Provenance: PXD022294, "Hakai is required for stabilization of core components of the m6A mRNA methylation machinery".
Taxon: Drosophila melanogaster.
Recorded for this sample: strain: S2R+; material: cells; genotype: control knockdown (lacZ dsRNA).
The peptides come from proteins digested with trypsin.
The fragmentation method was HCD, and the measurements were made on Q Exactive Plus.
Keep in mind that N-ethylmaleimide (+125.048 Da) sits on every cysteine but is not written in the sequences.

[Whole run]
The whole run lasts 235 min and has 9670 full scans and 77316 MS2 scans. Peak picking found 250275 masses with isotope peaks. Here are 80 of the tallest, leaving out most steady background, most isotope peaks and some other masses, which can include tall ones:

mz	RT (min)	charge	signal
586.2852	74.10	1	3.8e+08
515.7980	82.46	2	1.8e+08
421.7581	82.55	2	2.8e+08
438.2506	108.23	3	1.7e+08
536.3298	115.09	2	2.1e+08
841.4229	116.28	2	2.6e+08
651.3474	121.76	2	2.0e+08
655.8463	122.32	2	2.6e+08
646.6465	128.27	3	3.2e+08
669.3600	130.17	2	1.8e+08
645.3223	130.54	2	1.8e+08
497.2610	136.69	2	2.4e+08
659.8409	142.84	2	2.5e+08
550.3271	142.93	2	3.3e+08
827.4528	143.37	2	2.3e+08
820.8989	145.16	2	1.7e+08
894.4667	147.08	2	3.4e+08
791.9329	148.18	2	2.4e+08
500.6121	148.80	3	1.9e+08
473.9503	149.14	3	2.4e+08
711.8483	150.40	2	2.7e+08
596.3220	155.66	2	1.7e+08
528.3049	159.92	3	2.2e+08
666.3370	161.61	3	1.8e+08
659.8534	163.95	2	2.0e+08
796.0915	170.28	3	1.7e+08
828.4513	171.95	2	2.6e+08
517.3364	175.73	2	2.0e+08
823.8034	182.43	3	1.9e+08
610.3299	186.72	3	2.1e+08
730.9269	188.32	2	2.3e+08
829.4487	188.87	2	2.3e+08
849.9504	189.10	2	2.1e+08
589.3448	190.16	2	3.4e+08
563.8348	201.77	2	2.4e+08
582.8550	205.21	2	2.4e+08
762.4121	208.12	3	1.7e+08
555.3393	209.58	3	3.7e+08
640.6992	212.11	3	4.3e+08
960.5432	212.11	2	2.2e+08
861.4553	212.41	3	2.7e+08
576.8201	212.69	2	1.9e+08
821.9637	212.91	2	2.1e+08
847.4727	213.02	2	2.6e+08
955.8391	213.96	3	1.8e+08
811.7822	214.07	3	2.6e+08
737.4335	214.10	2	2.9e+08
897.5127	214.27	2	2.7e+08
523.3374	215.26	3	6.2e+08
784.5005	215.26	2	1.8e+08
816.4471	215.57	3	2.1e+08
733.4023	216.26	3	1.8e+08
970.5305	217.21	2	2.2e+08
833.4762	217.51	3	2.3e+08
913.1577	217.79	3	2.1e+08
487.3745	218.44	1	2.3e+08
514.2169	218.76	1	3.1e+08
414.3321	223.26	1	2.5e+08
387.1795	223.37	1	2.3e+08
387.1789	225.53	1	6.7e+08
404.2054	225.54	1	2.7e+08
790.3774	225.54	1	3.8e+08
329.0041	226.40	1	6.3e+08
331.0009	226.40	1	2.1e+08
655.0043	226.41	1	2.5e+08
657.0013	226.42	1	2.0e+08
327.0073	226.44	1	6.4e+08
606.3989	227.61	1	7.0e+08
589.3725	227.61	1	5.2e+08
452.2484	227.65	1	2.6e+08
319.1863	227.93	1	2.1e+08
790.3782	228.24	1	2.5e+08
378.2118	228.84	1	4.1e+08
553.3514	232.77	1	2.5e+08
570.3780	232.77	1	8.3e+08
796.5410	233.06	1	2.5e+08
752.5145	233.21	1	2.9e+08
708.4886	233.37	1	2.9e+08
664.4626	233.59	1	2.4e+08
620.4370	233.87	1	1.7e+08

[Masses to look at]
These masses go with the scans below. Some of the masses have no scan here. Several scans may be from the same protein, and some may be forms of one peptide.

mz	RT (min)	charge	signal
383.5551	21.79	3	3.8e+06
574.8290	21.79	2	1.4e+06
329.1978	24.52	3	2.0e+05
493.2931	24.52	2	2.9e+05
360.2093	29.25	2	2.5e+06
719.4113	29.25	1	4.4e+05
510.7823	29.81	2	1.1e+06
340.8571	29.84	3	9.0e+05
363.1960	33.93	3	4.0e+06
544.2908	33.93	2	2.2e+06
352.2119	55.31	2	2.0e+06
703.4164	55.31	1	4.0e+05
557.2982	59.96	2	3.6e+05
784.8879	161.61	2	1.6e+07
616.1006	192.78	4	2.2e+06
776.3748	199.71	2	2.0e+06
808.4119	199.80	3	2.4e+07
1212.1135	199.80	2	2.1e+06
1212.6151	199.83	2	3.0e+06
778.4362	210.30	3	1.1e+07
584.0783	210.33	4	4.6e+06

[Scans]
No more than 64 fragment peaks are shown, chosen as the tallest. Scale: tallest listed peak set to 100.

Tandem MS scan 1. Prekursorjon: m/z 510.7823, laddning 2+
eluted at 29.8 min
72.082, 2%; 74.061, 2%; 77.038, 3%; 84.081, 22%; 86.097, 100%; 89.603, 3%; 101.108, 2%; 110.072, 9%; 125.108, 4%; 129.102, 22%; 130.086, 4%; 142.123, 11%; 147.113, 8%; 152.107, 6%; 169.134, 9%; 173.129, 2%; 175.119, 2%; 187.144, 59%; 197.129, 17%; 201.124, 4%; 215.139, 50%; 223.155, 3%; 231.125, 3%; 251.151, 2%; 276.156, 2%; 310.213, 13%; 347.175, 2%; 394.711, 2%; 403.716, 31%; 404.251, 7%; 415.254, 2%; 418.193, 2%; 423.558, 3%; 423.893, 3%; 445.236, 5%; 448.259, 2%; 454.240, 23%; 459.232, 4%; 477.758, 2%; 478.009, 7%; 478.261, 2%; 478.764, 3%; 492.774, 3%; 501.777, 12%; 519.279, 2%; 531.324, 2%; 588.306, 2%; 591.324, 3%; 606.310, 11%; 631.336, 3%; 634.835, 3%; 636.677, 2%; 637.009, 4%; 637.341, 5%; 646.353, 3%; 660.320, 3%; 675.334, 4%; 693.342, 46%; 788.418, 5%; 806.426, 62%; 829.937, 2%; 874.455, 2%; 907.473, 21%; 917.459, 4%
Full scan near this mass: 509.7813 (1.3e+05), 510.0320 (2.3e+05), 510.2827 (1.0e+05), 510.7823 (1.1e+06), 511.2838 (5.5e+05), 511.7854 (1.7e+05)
Peak assignments:
74.06 T immonium
84.08 K-17 immonium
86.10 L/I immonium
101.11 K immonium
129.10 y1-18
130.09 y1-17
147.11 y1
173.13 int LS-28
187.14 a2
197.13 b2-18
201.12 int LS
215.14 b2
276.16 y2
310.21 b3-18
347.18 y6^2
394.71 y7-18^2
403.72 y7^2
404.25 y3
415.25 b4
418.19 int SSDK
445.24 y8-18^2
454.24 y8^2
501.78 p-18^2
519.28 y4
606.31 y5
675.33 y6-18
693.34 y6
788.42 y7-18
806.43 y7
874.46 b8
907.47 y8
Candidates:
#1 LTLSSDKEK (99%)
From: Isoleucine--tRNA ligase, cytoplasmic (IleRS, Q8MSW0)

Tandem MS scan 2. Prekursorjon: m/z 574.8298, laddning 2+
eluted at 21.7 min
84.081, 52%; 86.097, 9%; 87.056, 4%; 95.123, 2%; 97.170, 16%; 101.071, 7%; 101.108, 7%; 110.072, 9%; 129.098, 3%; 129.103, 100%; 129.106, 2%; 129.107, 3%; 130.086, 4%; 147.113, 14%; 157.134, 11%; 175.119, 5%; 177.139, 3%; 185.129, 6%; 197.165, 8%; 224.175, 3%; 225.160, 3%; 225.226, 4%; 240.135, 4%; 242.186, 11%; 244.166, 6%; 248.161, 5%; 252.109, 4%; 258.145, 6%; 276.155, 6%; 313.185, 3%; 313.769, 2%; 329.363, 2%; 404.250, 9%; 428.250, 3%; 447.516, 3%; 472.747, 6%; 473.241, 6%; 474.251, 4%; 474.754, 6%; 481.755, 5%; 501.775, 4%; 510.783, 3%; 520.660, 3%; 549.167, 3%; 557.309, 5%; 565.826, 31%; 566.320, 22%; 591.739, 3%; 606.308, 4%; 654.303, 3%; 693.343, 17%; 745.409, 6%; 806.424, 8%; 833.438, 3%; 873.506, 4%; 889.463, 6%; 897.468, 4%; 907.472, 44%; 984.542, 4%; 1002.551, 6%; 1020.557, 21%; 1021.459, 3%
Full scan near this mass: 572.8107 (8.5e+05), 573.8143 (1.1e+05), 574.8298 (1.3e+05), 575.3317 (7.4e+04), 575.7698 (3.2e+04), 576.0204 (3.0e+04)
Compared with scan 1, the neutral mass is about 128.09 Da heavier. Shared peaks include scan 1's y1, y2, y3, y5, y6, y7 and y8. Moved by the same mass: that scan's b8 to 1002.55 (b9 here).
Peak assignments:
84.08 K-17 immonium
86.10 L/I immonium
101.11 a1
129.10 y1-18
130.09 y1-17
147.11 y1
224.18 b2-18
225.16 b2-17
242.19 b2
258.15 y2-18
276.16 y2
404.25 y3
428.25 b8-18^2
501.78 b9^2
510.78 y9^2
565.83 p-18^2
566.32 p-17^2
606.31 y5
693.34 y6
745.41 b7
806.42 y7
873.51 b8
889.46 y8-18
907.47 y8
984.54 b9-18
1002.55 b9
1020.56 y9
Candidates:
#1 KLTLSSDKEK (99%)
From: Isoleucine--tRNA ligase, cytoplasmic (IleRS, Q8MSW0)

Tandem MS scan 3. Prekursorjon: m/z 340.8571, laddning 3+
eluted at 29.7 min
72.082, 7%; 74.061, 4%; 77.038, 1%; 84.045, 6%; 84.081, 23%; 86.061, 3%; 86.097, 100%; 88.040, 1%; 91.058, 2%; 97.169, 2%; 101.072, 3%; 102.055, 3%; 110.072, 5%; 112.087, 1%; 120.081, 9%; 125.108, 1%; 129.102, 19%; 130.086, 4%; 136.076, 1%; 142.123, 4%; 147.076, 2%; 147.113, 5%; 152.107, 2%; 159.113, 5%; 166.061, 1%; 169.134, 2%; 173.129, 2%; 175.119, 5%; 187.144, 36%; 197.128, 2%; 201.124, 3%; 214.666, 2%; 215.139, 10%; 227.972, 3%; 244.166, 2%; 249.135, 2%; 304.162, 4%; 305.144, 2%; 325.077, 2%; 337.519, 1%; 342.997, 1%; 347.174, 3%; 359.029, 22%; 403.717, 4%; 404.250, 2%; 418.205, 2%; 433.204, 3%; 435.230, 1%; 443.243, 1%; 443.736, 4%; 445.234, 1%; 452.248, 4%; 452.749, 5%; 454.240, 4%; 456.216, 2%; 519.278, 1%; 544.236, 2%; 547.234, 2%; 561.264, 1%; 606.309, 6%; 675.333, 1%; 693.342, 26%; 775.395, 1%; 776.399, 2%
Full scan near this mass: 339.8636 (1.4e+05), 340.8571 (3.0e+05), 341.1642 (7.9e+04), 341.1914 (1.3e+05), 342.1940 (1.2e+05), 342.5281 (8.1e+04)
Same neutral mass as scan 1, at another charge and at about the same time. Shared peaks include that scan's y1, y3, y4, y5, y6, y6^2, y7^2 and y8^2.
Peak assignments:
74.06 y1^2
84.05 E-18 immonium
84.08 K-17 immonium
86.10 L/I immonium
88.04 D immonium
102.06 E immonium
129.10 y1-18
130.09 y1-17
147.11 y1
173.13 int LS-28
187.14 a2
197.13 b2-18
201.12 int LS
215.14 b2
347.17 y6^2
403.72 y7^2
404.25 y3
445.23 y8-18^2
454.24 y8^2
519.28 y4
606.31 y5
675.33 y6-18
693.34 y6
Candidates:
#1 LTLSSDKEK (99%)
From: Isoleucine--tRNA ligase, cytoplasmic (IleRS, Q8MSW0)

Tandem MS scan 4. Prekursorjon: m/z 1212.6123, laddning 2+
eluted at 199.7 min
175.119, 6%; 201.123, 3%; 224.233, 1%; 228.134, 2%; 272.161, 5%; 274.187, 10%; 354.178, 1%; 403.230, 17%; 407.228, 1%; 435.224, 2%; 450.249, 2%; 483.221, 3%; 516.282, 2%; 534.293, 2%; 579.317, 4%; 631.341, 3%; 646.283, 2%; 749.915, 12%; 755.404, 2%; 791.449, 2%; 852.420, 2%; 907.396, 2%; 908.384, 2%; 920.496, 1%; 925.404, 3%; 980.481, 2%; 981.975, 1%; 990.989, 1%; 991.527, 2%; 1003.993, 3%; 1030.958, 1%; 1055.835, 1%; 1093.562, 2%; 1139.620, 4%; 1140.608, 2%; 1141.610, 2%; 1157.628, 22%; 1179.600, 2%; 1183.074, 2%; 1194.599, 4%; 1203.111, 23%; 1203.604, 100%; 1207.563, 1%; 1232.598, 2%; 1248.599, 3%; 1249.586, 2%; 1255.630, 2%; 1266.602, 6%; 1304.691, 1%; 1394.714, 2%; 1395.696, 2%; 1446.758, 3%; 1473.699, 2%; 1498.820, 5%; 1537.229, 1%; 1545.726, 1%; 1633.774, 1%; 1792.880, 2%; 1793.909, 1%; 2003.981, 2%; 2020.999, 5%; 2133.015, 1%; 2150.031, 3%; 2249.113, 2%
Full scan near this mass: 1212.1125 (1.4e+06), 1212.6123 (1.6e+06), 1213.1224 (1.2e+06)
Peak assignments:
175.12 y1
228.13 b2
274.19 y2
403.23 y3
483.22 b5-17
631.34 y5
646.28 b6-17
749.92 y12^2
907.40 b8-18
908.38 b8-17
925.40 b8
1139.62 y9-18
1140.61 y9-17
1141.61 y9-17 M+1
1157.63 y9
1203.11 p-18^2
1203.60 p-17^2
1248.60 b11-18
1255.63 y10-17
1266.60 b11
1498.82 y12
1792.88 b15
2003.98 b17-17
2021.00 b17
2133.02 b18-17
2150.03 b18
2249.11 b19
Candidates:
#1 QVSQGYFDILDQRIELDEVR isolated at M+1 (90%)
From: Isoleucine--tRNA ligase, cytoplasmic (IleRS, Q8MSW0)

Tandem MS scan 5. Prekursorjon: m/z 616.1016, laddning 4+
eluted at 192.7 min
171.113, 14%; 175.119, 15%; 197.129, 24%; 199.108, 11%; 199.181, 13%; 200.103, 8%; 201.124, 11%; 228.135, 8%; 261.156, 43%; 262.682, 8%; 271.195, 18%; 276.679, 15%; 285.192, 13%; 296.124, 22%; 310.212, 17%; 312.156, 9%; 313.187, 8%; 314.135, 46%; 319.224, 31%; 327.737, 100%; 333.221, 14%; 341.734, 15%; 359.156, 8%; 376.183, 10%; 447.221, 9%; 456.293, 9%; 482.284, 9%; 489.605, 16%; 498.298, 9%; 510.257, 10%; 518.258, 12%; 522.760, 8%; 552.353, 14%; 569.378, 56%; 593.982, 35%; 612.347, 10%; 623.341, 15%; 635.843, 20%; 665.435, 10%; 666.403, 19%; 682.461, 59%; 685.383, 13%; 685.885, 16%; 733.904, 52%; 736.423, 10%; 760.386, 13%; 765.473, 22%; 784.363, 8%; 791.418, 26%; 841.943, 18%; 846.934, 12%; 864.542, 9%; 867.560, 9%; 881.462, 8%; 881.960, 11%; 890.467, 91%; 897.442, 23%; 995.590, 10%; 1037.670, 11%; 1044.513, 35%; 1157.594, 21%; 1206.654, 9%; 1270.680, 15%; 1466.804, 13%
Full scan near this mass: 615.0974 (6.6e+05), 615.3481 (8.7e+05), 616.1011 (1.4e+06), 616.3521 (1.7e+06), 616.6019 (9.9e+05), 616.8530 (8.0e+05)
Peak assignments:
171.11 int PT-28
197.13 int PV
199.11 int PT
200.10 int AQ
261.16 y2
276.68 b5-17^2
285.19 b5^2
296.12 int PTD-18
310.21 int PVL
312.16 int DPV
313.19 int AQL
314.14 int PTD
333.22 b6-17^2
341.73 b6^2
359.16 y3-17
376.18 y3
447.22 y4
456.29 b4
489.61 y13^3
498.30 b9^2
510.26 int PTDPV
518.26 y5
522.76 y9^2
552.35 b5-17
569.38 b5
593.98 y16^3
623.34 int PTDPVL
635.84 y11^2
665.44 b6-17
682.46 b6
685.38 y12^2
685.89 y12^2 M+1
733.90 y13^2
760.39 y7
791.42 y14^2
841.94 y15^2
881.46 y16-18^2
881.96 y16-17^2
890.47 y16^2
897.44 y8
995.59 b9
1044.51 y9
1157.59 y10
1270.68 y11
1466.80 y13
Candidates:
#1 KKAQLIPTDPVLIFHELAADNK (99%)
From: Isoleucine--tRNA ligase, cytoplasmic (IleRS, Q8MSW0)

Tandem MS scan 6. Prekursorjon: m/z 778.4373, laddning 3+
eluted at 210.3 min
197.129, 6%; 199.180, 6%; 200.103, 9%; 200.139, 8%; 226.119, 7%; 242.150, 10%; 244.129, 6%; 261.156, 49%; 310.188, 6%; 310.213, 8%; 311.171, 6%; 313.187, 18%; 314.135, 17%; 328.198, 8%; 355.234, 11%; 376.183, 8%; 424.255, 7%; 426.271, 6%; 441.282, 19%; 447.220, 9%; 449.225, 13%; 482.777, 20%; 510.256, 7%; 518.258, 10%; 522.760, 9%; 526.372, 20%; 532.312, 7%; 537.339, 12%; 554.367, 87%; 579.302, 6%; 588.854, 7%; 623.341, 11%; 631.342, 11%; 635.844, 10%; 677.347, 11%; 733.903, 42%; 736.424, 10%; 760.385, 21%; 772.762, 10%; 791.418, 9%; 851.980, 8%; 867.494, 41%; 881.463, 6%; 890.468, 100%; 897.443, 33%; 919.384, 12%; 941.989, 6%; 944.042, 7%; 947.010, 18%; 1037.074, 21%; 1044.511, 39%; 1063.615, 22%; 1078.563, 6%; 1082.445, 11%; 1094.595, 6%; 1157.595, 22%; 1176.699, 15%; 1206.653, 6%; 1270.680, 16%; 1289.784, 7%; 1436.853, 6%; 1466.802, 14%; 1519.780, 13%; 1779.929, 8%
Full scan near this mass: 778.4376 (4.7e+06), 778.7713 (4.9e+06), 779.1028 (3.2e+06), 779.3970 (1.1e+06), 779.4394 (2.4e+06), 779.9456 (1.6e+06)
Compared with scan 5, the neutral mass is about 128.09 Da lighter. Recurring here: scan 5's y9^2, y10, y11, y11^2, y13, y13^2, y14^2 and y16^2. Moved by the same mass: scan 5's b4 to 328.20 (b3 here), b5 to 441.28 (b4 here), b6 to 554.37 (b5 here), b9 to 867.49 (b8 here).
Peak assignments:
197.13 int PV
200.10 int AQ
200.14 b2
242.15 int QL
244.13 y2-17
261.16 y2
310.19 b3-18
310.21 int PVL
311.17 b3-17
313.19 int AQL
314.14 int PTD
328.20 b3
355.23 int QLI
376.18 y3
424.26 b4-17
426.27 int AQLI
441.28 b4
447.22 y4
449.23 y8^2
482.78 b9^2
510.26 int PTDPV
518.26 y5
522.76 y9^2
526.37 a5
532.31 b10^2
537.34 b5-17
554.37 b5
579.30 y10^2
588.85 b11^2
623.34 int PTDPVL
631.34 y6
635.84 y11^2
733.90 y13^2
760.39 y7
772.76 p-17^3
791.42 y14^2
851.98 b15^2
867.49 b8
881.46 y16-18^2
890.47 y16^2
897.44 y8
944.04 b17^2
947.01 y17^2
1037.07 b19^2
1044.51 y9
1063.62 b10
1094.60 y20-17^2
1157.60 y10
1176.70 b11
1270.68 y11
1289.78 b12
1436.85 b13
1466.80 y13
1779.93 y16
Candidates:
#1 KAQLIPTDPVLIFHELAADNK (99%)
From: Isoleucine--tRNA ligase, cytoplasmic (IleRS, Q8MSW0)

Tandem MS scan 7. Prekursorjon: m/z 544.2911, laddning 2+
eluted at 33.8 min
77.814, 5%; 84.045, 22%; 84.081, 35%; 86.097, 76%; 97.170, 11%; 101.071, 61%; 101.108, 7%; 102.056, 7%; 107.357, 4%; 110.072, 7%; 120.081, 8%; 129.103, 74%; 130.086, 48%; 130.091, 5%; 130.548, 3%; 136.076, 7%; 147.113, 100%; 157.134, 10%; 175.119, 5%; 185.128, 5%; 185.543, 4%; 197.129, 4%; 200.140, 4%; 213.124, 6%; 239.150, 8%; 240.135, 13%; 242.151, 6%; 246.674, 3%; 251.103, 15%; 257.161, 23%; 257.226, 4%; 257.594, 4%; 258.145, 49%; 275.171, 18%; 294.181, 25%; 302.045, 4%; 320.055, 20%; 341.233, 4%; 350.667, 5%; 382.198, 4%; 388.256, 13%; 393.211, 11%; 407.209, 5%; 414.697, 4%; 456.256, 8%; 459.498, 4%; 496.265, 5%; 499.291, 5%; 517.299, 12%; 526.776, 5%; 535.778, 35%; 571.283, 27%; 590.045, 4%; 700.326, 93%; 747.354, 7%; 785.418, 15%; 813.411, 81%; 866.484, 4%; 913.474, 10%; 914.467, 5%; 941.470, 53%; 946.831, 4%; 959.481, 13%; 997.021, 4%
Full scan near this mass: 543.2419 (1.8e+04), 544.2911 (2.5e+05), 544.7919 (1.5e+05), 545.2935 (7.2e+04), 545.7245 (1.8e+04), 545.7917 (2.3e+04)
Peak assignments:
84.05 E-18 immonium
84.08 K-17 immonium
86.10 L/I immonium
101.07 Q immonium
101.11 K immonium
102.06 E immonium
129.10 y1-18
130.09 y1-17
147.11 y1
157.13 a2
185.13 b2
242.15 int IQ
257.16 y2-18
258.15 y2-17
275.17 y2
341.23 b3
350.67 b6^2
388.26 y3
407.21 b7^2
456.26 b4
499.29 y4-18
517.30 y4
535.78 p-17^2
571.28 b5
700.33 b6
747.35 y6
785.42 a7
813.41 b7
913.47 a8
941.47 b8
Candidates:
#1 ALRDDEIQK (99%)
From: Isoleucine--tRNA ligase, cytoplasmic (IleRS, Q8MSW0)

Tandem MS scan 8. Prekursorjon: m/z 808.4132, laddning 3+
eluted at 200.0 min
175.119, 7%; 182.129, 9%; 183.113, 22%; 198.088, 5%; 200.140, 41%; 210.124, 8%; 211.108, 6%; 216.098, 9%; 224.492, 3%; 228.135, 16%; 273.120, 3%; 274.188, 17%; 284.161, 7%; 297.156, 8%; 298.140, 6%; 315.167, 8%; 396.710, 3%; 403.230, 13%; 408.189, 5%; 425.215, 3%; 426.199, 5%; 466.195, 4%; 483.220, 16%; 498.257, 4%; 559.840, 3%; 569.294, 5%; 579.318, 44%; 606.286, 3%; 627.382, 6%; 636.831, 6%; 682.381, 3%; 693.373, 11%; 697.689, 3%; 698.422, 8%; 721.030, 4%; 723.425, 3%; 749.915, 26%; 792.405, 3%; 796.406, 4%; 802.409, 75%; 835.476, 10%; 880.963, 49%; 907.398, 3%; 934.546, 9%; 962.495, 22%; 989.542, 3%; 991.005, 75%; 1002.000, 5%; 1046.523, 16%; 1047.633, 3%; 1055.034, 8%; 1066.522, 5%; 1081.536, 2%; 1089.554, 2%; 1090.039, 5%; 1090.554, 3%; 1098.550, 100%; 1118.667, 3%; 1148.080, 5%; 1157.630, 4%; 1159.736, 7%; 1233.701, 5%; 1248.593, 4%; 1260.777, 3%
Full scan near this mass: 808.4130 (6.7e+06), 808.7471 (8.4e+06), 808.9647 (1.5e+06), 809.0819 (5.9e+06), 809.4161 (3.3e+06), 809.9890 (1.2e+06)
Peak assignments:
175.12 y1
198.09 int SQ-18
200.14 a2
210.12 b2-18
211.11 b2-17
216.10 int SQ
228.14 b2
273.12 int SQG
274.19 y2
297.16 b3-18
298.14 b3-17
315.17 b3
403.23 y3
425.22 b4-18
426.20 b4-17
483.22 b5-17
579.32 y9^2
636.83 y10^2
693.37 y11^2
749.92 y12^2
802.41 p-18^3
880.96 y14^2
907.40 b8-18
962.50 y15^2
991.01 y16^2
1002.00 b17-18^2
1046.52 y17-17^2
1055.03 y17^2
1066.52 b18-18^2
1089.55 y18-18^2
1090.04 y18-17^2
1098.55 y18^2
1148.08 y19^2
1157.63 y9
1248.59 b11-18
Candidates:
#1 QVSQGYFDILDQRIELDEVR (99%)
From: Isoleucine--tRNA ligase, cytoplasmic (IleRS, Q8MSW0)

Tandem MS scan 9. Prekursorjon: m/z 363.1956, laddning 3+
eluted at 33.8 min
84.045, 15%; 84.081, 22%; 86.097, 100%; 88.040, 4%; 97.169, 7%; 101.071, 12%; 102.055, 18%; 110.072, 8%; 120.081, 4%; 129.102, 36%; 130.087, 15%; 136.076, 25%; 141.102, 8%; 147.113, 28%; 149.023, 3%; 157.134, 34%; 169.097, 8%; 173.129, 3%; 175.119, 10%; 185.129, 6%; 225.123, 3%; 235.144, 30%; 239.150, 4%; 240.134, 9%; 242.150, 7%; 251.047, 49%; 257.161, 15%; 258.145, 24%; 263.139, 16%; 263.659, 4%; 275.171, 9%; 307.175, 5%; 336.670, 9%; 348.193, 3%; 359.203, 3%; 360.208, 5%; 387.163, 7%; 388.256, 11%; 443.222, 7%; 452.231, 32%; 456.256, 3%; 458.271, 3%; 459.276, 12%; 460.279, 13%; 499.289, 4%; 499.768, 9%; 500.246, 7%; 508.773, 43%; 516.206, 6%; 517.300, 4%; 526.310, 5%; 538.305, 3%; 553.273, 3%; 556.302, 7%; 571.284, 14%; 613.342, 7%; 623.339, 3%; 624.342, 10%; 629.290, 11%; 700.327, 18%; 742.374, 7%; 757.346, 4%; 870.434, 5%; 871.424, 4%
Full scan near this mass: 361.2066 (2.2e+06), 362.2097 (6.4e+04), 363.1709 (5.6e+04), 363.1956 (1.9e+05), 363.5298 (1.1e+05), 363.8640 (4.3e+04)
Same neutral mass as scan 7, in a different charge state and at about the same time. Recurring here: that scan's b2, b4, b5, b6, y1, y2, y3 and y4.
Peak assignments:
84.05 E-18 immonium
84.08 K-17 immonium
86.10 L/I immonium
88.04 D immonium
101.07 Q immonium
102.06 E immonium
129.10 y1-18
130.09 y1-17
147.11 y1
157.13 a2
185.13 b2
242.15 int IQ
257.16 y2-18
258.15 y2-17
275.17 y2
387.16 int RDD
388.26 y3
443.22 y7-18^2
452.23 y7^2
456.26 b4
499.29 y4-18
499.77 y8-18^2
500.25 int LRDD
508.77 y8^2
516.21 int RDDE
517.30 y4
553.27 b5-18
571.28 b5
700.33 b6
Candidates:
#1 ALRDDEIQK (99%)
From: Isoleucine--tRNA ligase, cytoplasmic (IleRS, Q8MSW0)

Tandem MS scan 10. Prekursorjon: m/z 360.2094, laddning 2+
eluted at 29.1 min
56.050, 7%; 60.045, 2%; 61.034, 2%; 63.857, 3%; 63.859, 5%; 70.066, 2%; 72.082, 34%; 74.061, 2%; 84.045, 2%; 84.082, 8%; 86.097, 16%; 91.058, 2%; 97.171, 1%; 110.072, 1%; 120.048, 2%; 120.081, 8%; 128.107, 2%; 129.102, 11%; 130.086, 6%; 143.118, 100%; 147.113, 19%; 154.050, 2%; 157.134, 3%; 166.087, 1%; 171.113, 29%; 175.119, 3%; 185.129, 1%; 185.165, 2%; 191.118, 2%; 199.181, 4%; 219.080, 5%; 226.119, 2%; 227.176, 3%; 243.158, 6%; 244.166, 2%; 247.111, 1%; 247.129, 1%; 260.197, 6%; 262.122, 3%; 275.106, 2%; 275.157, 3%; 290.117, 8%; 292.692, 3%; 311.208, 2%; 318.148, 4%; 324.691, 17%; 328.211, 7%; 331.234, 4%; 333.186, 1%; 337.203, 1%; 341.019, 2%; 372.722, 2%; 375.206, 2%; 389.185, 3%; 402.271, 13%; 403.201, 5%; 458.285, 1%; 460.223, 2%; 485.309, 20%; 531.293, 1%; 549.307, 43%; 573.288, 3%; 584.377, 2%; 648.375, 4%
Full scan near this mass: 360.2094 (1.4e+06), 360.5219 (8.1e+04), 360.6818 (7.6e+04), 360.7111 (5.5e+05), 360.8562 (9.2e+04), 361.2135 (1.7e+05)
Peak assignments:
72.08 V immonium
84.08 K-17 immonium
86.10 L/I immonium
129.10 y1-18
130.09 y1-17
143.12 a2
147.11 y1
157.13 int AI-28
171.11 b2
185.13 int AI
219.08 int M[+15.9949]A
243.16 y5-64^2
247.11 int VM[+15.9949]
260.20 y2
275.16 y5^2
290.12 int M[+15.9949]AA
292.69 y6-64^2
318.15 b3
324.69 y6^2
328.21 p-64^2
331.23 y3
389.19 b4
402.27 y4
403.20 int M[+15.9949]AAI
460.22 b5
485.31 y5-64
549.31 y5
584.38 y6-64
648.38 y6
Candidates:
#1 AVM[+15.9949]AAIK (99%)
From: Isoleucine--tRNA ligase, cytoplasmic (IleRS, Q8MSW0)

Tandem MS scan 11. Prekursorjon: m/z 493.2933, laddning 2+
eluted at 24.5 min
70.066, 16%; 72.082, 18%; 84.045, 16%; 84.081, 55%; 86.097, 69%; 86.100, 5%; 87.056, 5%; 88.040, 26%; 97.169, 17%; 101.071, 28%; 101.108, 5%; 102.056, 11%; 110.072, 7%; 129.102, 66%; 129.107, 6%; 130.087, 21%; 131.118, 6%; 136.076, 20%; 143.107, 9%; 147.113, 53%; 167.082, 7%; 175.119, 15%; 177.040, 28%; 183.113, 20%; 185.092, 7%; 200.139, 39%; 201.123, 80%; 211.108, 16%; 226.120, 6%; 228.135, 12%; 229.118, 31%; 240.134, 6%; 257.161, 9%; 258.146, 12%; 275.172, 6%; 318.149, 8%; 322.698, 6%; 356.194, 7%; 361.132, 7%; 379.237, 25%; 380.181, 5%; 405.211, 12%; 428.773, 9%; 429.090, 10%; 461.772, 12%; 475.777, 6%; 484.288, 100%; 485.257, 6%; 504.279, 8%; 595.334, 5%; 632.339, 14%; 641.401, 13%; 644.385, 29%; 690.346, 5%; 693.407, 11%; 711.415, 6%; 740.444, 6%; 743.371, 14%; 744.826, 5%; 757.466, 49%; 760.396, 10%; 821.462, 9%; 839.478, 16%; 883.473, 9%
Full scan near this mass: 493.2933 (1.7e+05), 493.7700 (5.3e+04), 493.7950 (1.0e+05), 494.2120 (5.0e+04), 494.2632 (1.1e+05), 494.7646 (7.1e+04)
Peak assignments:
72.08 V immonium
84.05 E-18 immonium
84.08 K-17 immonium
86.10 L/I immonium
87.06 N immonium
101.07 Q immonium
101.11 K immonium
102.06 a1
129.10 y1-18
130.09 y1-17
147.11 y1
201.12 a2
211.11 b2-18
229.12 b2
257.16 y4-17^2
258.15 y2-17
275.17 y2
322.70 y5^2
379.24 y6^2
428.77 y7^2
484.29 p-18^2
644.39 y5
693.41 b6-18
711.42 b6
740.44 y6-17
757.47 y6
821.46 b7-18
839.48 b7
Candidates:
#1 EVINRVQK (98%)
From: Isoleucine--tRNA ligase, cytoplasmic (IleRS, Q8MSW0)
Probably co-isolated: NLQQVSNGK, 2+, precursor 494.26. Ions: b2 228.14, b3 356.19, y4 405.21, y5 504.28, y6 632.34, y7 760.40

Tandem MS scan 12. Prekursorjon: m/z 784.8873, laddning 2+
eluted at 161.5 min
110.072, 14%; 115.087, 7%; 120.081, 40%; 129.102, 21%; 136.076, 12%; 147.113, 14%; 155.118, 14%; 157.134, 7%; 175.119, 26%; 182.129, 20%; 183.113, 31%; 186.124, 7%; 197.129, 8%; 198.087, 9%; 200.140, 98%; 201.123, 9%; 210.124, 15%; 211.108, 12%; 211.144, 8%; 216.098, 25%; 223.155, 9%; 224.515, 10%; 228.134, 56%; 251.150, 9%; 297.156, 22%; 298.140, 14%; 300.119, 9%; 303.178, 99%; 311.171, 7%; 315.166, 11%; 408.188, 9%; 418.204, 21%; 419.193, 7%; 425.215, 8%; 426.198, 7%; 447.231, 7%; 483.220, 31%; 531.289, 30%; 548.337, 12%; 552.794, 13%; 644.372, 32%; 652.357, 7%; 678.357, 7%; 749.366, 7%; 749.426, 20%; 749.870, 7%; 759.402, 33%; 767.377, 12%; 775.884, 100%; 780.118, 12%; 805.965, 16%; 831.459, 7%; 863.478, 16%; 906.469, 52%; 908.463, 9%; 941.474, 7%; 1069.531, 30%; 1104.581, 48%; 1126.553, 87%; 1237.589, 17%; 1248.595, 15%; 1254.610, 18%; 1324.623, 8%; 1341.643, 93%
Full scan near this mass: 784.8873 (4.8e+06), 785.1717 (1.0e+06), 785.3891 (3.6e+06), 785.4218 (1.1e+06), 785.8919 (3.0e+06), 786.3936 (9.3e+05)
Against scan 8, this peptide measures about 854.46 Da lighter. Recurring here: scan 8's b2, b3 and y1. Moved by the same mass: scan 8's y9 to 303.18 (y2 here).
Peak assignments:
120.08 F immonium
136.08 Y immonium
175.12 y1
198.09 int SQ-18
200.14 a2
210.12 b2-18
211.11 b2-17
216.10 int SQ
228.13 b2
297.16 b3-18
298.14 b3-17
303.18 y2
315.17 b3
418.20 y3
425.22 b4-18
426.20 b4-17
483.22 b5-17
531.29 y4
644.37 y5
759.40 y6
775.88 p-18^2
906.47 y7
1069.53 y8
1126.55 y9
1237.59 y10-17
1248.60 b11-18
1254.61 y10
1324.62 y11-17
1341.64 y11
Candidates:
#1 QVSQGYFDILDQR (99%)
From: Isoleucine--tRNA ligase, cytoplasmic (IleRS, Q8MSW0)

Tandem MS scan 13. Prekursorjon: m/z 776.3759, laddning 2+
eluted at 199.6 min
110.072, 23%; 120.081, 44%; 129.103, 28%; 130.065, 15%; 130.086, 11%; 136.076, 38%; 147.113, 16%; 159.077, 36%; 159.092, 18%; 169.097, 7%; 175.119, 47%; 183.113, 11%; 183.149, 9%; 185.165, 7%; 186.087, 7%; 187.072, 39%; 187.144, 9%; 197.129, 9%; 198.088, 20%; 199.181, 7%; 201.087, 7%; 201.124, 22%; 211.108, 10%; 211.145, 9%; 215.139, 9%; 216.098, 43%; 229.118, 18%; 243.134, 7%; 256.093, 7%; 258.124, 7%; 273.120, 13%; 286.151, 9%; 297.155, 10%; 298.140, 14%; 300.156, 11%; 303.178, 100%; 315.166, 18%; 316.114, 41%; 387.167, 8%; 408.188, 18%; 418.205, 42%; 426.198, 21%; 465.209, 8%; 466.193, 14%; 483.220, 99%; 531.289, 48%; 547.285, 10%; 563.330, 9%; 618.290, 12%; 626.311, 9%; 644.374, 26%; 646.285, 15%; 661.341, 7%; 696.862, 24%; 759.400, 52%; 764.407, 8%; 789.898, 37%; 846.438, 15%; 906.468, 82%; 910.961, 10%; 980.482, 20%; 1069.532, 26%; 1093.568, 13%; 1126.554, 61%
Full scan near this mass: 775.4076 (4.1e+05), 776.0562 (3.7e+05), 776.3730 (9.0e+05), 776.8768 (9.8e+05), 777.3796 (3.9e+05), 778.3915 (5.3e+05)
Compared with scan 12, this peptide measures about 17.02 Da lighter. Recurring here: scan 12's y2, y3, y4, y5, y6, y7, y8 and y9. Moved by the same mass: that scan's b2 to 211.11, b3 to 298.14.
Peak assignments:
120.08 F immonium
136.08 Y immonium
175.12 y1
183.11 a2
186.09 int QG
198.09 int SQ-18
201.12 int DI-28
211.11 b2
216.10 int SQ
229.12 int DI
273.12 int SQG
286.15 y2-17
297.16 int VSQ-18
298.14 b3
303.18 y2
315.17 int VSQ
408.19 b4-18
418.21 y3
426.20 b4
465.21 b5-18
466.19 b5-17
483.22 b5
531.29 y4
618.29 a6
644.37 y5
646.29 b6
759.40 y6
906.47 y7
1069.53 y8
1126.55 y9
Candidates:
#1 [-17.0265]-QVSQGYFDILDQR (99%)
From: Isoleucine--tRNA ligase, cytoplasmic (IleRS, Q8MSW0)

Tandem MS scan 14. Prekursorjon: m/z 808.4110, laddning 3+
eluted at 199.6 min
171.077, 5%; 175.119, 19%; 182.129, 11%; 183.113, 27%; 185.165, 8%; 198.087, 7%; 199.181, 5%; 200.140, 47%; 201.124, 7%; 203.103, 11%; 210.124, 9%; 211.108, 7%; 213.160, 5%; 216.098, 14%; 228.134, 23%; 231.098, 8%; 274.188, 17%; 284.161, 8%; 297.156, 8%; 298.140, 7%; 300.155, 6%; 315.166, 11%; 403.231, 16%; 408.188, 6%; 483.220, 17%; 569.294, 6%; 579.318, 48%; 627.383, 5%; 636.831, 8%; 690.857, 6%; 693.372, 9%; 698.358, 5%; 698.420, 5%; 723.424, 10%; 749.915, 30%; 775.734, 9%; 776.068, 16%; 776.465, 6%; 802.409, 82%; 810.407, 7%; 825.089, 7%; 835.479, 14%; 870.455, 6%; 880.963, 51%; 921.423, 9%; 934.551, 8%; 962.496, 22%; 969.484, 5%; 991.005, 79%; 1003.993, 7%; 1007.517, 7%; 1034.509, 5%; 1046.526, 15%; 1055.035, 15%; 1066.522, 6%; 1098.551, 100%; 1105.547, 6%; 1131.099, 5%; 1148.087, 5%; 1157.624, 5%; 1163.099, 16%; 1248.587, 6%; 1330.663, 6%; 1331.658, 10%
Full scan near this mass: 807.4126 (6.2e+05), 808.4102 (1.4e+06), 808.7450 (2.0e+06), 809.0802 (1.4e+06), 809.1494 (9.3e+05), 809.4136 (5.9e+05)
Same precursor as scan 8 and at about the same time. Recurring here: that scan's y11^2, y12^2, y14^2, y15^2, y16^2, y17^2, y18^2 and y19^2.
Peak assignments:
175.12 y1
198.09 int SQ-18
200.14 a2
210.12 b2-18
211.11 b2-17
216.10 int SQ
228.13 b2
274.19 y2
297.16 b3-18
298.14 b3-17
315.17 b3
403.23 y3
483.22 b5-17
579.32 y9^2
636.83 y10^2
693.37 y11^2
749.92 y12^2
802.41 p-18^3
880.96 y14^2
962.50 y15^2
991.01 y16^2
1046.53 y17-17^2
1055.04 y17^2
1066.52 b18-18^2
1098.55 y18^2
1148.09 y19^2
1157.62 y9
1248.59 b11-18
Candidates:
#1 QVSQGYFDILDQRIELDEVR (99%)
From: Isoleucine--tRNA ligase, cytoplasmic (IleRS, Q8MSW0)

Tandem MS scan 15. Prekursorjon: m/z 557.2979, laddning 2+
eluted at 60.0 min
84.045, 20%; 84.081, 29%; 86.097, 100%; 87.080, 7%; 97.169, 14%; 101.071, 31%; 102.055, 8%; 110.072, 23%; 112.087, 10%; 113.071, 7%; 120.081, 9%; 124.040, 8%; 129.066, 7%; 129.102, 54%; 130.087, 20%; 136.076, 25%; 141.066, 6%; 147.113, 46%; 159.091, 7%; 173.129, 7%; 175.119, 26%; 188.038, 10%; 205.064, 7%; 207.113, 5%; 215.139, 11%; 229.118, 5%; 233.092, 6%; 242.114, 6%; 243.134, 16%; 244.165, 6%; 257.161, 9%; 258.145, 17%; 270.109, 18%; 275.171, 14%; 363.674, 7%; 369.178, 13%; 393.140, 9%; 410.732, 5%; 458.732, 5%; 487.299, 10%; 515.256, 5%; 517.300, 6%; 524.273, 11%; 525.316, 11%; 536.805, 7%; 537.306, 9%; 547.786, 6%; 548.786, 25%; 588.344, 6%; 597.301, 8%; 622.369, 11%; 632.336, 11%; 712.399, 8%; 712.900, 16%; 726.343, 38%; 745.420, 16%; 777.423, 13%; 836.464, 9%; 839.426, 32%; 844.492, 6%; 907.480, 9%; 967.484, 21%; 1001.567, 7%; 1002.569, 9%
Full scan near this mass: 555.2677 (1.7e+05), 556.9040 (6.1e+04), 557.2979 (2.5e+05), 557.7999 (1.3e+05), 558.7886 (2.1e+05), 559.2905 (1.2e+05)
Compared with scan 7, this peptide measures about 26.01 Da heavier. Recurring here: scan 7's y1, y2 and y4. Shifted by that mass, divided by the ion's charge: that scan's b5 to 597.30, b6 to 726.34, b6^2 to 363.67, b7 to 839.43, b8 to 967.48.
Peak assignments:
84.05 E-18 immonium
84.08 K-17 immonium
86.10 L/I immonium
101.07 Q immonium
102.06 E immonium
112.09 R-17 immonium
129.10 y1-18
130.09 y1-17
147.11 y1
257.16 y2-18
258.15 y2-17
275.17 y2
363.67 b6^2
517.30 y4
548.79 p-17^2
597.30 b5
726.34 b6
839.43 b7
967.48 b8
Candidates:
#1 [+26.0157]-ALRDDEIQK (75%)
From: Isoleucine--tRNA ligase, cytoplasmic (IleRS, Q8MSW0), if the peptide is right

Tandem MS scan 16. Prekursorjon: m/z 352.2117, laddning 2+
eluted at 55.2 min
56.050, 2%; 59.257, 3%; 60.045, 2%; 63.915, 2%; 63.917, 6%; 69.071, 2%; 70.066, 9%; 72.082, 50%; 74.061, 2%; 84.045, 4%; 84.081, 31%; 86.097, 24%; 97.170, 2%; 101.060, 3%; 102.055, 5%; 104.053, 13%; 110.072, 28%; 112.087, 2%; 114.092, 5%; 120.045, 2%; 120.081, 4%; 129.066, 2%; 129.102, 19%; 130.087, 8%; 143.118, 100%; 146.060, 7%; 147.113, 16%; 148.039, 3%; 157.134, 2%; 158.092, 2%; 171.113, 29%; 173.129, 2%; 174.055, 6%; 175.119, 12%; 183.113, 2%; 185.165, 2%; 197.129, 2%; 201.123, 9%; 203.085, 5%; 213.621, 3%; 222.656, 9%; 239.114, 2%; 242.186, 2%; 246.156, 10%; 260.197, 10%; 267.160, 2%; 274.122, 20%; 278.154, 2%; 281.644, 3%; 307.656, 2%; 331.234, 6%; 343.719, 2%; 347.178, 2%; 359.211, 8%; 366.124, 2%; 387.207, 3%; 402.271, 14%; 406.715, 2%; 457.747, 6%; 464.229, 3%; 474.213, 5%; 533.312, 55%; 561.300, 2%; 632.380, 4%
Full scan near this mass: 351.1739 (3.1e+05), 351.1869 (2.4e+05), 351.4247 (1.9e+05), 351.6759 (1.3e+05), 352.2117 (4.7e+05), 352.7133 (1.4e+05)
Compared with scan 10, the neutral mass is about 16.00 Da lighter. The peaks in common include that scan's b2, y1, y2, y3 and y4. Moved by the same mass, divided by the ion's charge: scan 10's y5 to 533.31, y5^2 to 267.16, y6 to 632.38.
Peak assignments:
72.08 V immonium
84.08 K-17 immonium
86.10 L/I immonium
104.05 M immonium
129.10 y1-18
130.09 y1-17
143.12 a2
147.11 y1
171.11 b2
203.09 int MA
242.19 y2-18
260.20 y2
267.16 y5^2
274.12 int MAA
331.23 y3
387.21 int MAAI
402.27 y4
533.31 y5
632.38 y6
Candidates:
#1 AVMAAIK (99%)
From: Isoleucine--tRNA ligase, cytoplasmic (IleRS, Q8MSW0)

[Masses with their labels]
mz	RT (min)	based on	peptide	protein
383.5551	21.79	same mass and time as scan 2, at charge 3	KLTLSSDKEK	IleRS
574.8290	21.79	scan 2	KLTLSSDKEK	IleRS
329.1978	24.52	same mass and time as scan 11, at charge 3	EVINRVQK	IleRS
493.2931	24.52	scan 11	EVINRVQK	IleRS
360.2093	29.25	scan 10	AVM[+15.9949]AAIK	IleRS
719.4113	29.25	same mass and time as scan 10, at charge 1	AVM[+15.9949]AAIK	IleRS
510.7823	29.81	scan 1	LTLSSDKEK	IleRS
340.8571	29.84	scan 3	LTLSSDKEK	IleRS
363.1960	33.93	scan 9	ALRDDEIQK	IleRS
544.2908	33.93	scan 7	ALRDDEIQK	IleRS
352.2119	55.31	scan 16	AVMAAIK	IleRS
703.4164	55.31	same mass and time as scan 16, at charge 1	AVMAAIK	IleRS
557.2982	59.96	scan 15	[+26.0157]-ALRDDEIQK (uncertain)	IleRS, if the peptide is right
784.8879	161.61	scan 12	QVSQGYFDILDQR	IleRS
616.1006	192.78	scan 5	KKAQLIPTDPVLIFHELAADNK	IleRS
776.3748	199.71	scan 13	[-17.0265]-QVSQGYFDILDQR	IleRS
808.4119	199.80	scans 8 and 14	QVSQGYFDILDQRIELDEVR	IleRS
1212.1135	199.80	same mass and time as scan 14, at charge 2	QVSQGYFDILDQRIELDEVR	IleRS
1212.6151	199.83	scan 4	QVSQGYFDILDQRIELDEVR isolated at M+1	IleRS
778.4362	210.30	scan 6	KAQLIPTDPVLIFHELAADNK	IleRS
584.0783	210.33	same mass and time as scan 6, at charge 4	KAQLIPTDPVLIFHELAADNK	IleRS

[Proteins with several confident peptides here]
- Scans 1, 2, 3, 4, 5, 6, 7, 8, 9, 10, 11, 12, 13, 14 and 16: 9 peptides of Isoleucine--tRNA ligase, cytoplasmic (IleRS, Q8MSW0). These scans cover residues 892-901, 925-960, 1001-1008 and 1011-1032 of its 1229 residues. Scan 15 may belong here too.